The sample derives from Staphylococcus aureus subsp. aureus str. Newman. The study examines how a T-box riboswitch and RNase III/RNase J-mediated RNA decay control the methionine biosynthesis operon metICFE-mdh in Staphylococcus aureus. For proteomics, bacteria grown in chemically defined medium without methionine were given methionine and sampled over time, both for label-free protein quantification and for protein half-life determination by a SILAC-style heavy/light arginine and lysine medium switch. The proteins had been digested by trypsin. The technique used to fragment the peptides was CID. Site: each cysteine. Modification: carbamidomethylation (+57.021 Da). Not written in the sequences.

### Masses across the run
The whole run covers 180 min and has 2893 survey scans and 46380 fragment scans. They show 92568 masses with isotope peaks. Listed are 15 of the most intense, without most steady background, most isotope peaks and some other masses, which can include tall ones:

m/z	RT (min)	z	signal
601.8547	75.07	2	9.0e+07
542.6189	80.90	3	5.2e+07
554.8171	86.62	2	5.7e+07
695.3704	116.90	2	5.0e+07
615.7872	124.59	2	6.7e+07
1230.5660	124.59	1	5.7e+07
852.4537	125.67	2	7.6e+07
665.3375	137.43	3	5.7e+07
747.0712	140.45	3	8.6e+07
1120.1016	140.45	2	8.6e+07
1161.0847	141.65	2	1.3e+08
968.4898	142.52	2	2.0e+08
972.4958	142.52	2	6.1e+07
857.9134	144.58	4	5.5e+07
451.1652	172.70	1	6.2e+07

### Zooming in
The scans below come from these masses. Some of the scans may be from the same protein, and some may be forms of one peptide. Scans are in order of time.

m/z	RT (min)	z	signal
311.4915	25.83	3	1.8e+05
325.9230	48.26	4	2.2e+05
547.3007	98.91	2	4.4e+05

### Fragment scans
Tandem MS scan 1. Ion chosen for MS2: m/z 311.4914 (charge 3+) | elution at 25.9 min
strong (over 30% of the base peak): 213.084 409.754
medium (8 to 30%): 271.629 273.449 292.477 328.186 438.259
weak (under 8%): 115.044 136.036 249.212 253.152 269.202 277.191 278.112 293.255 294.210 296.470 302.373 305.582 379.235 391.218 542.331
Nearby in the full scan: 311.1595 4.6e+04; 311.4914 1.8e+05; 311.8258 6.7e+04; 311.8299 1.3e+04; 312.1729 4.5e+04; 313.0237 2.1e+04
Candidate peptides:
#1 GGYLYHGR(+10.01)	0.35
#2 none of these	0.65
Peaks accounted for:
271.629 y4++
278.112 b3
328.186 y5++

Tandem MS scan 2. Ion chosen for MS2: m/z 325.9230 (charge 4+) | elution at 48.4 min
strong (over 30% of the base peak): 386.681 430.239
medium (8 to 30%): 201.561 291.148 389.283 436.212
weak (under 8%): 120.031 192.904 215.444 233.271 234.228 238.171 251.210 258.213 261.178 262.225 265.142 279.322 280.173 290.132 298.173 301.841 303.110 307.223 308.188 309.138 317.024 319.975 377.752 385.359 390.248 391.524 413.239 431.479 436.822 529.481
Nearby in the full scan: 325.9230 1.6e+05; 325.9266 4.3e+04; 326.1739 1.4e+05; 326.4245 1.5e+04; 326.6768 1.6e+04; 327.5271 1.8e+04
Candidate peptides:
#1 KGPFVDEHLMK	0.65
#2 none of these	0.35
Peaks accounted for:
291.148 y7+++
386.681 y6++
391.524 y10+++
430.239 b4
436.212 y7++

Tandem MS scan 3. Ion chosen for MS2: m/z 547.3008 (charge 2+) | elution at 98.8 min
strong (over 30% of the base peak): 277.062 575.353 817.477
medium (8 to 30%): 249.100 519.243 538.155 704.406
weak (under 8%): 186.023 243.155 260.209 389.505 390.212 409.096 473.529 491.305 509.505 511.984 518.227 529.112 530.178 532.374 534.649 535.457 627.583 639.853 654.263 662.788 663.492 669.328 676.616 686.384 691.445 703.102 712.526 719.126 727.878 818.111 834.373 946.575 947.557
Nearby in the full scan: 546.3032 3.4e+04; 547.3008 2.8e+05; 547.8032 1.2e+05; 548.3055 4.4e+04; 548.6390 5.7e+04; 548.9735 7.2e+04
Candidate peptides:
#1 FELEPAFIK	0.98
Peaks accounted for:
390.212 b3
519.243 b4
575.353 y5
669.328 b6-H2O
686.384 y6-H2O
704.406 y6
817.477 y7
834.373 b7

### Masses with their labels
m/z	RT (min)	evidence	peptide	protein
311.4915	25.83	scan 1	GGYLYHGR(+10.01) (only a guess)	rplR, if the peptide is right
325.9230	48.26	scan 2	KGPFVDEHLMK (uncertain)	rpsS, if the peptide is right
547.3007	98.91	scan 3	FELEPAFIK	Uncharacterized protein (A0A0H3K6P7)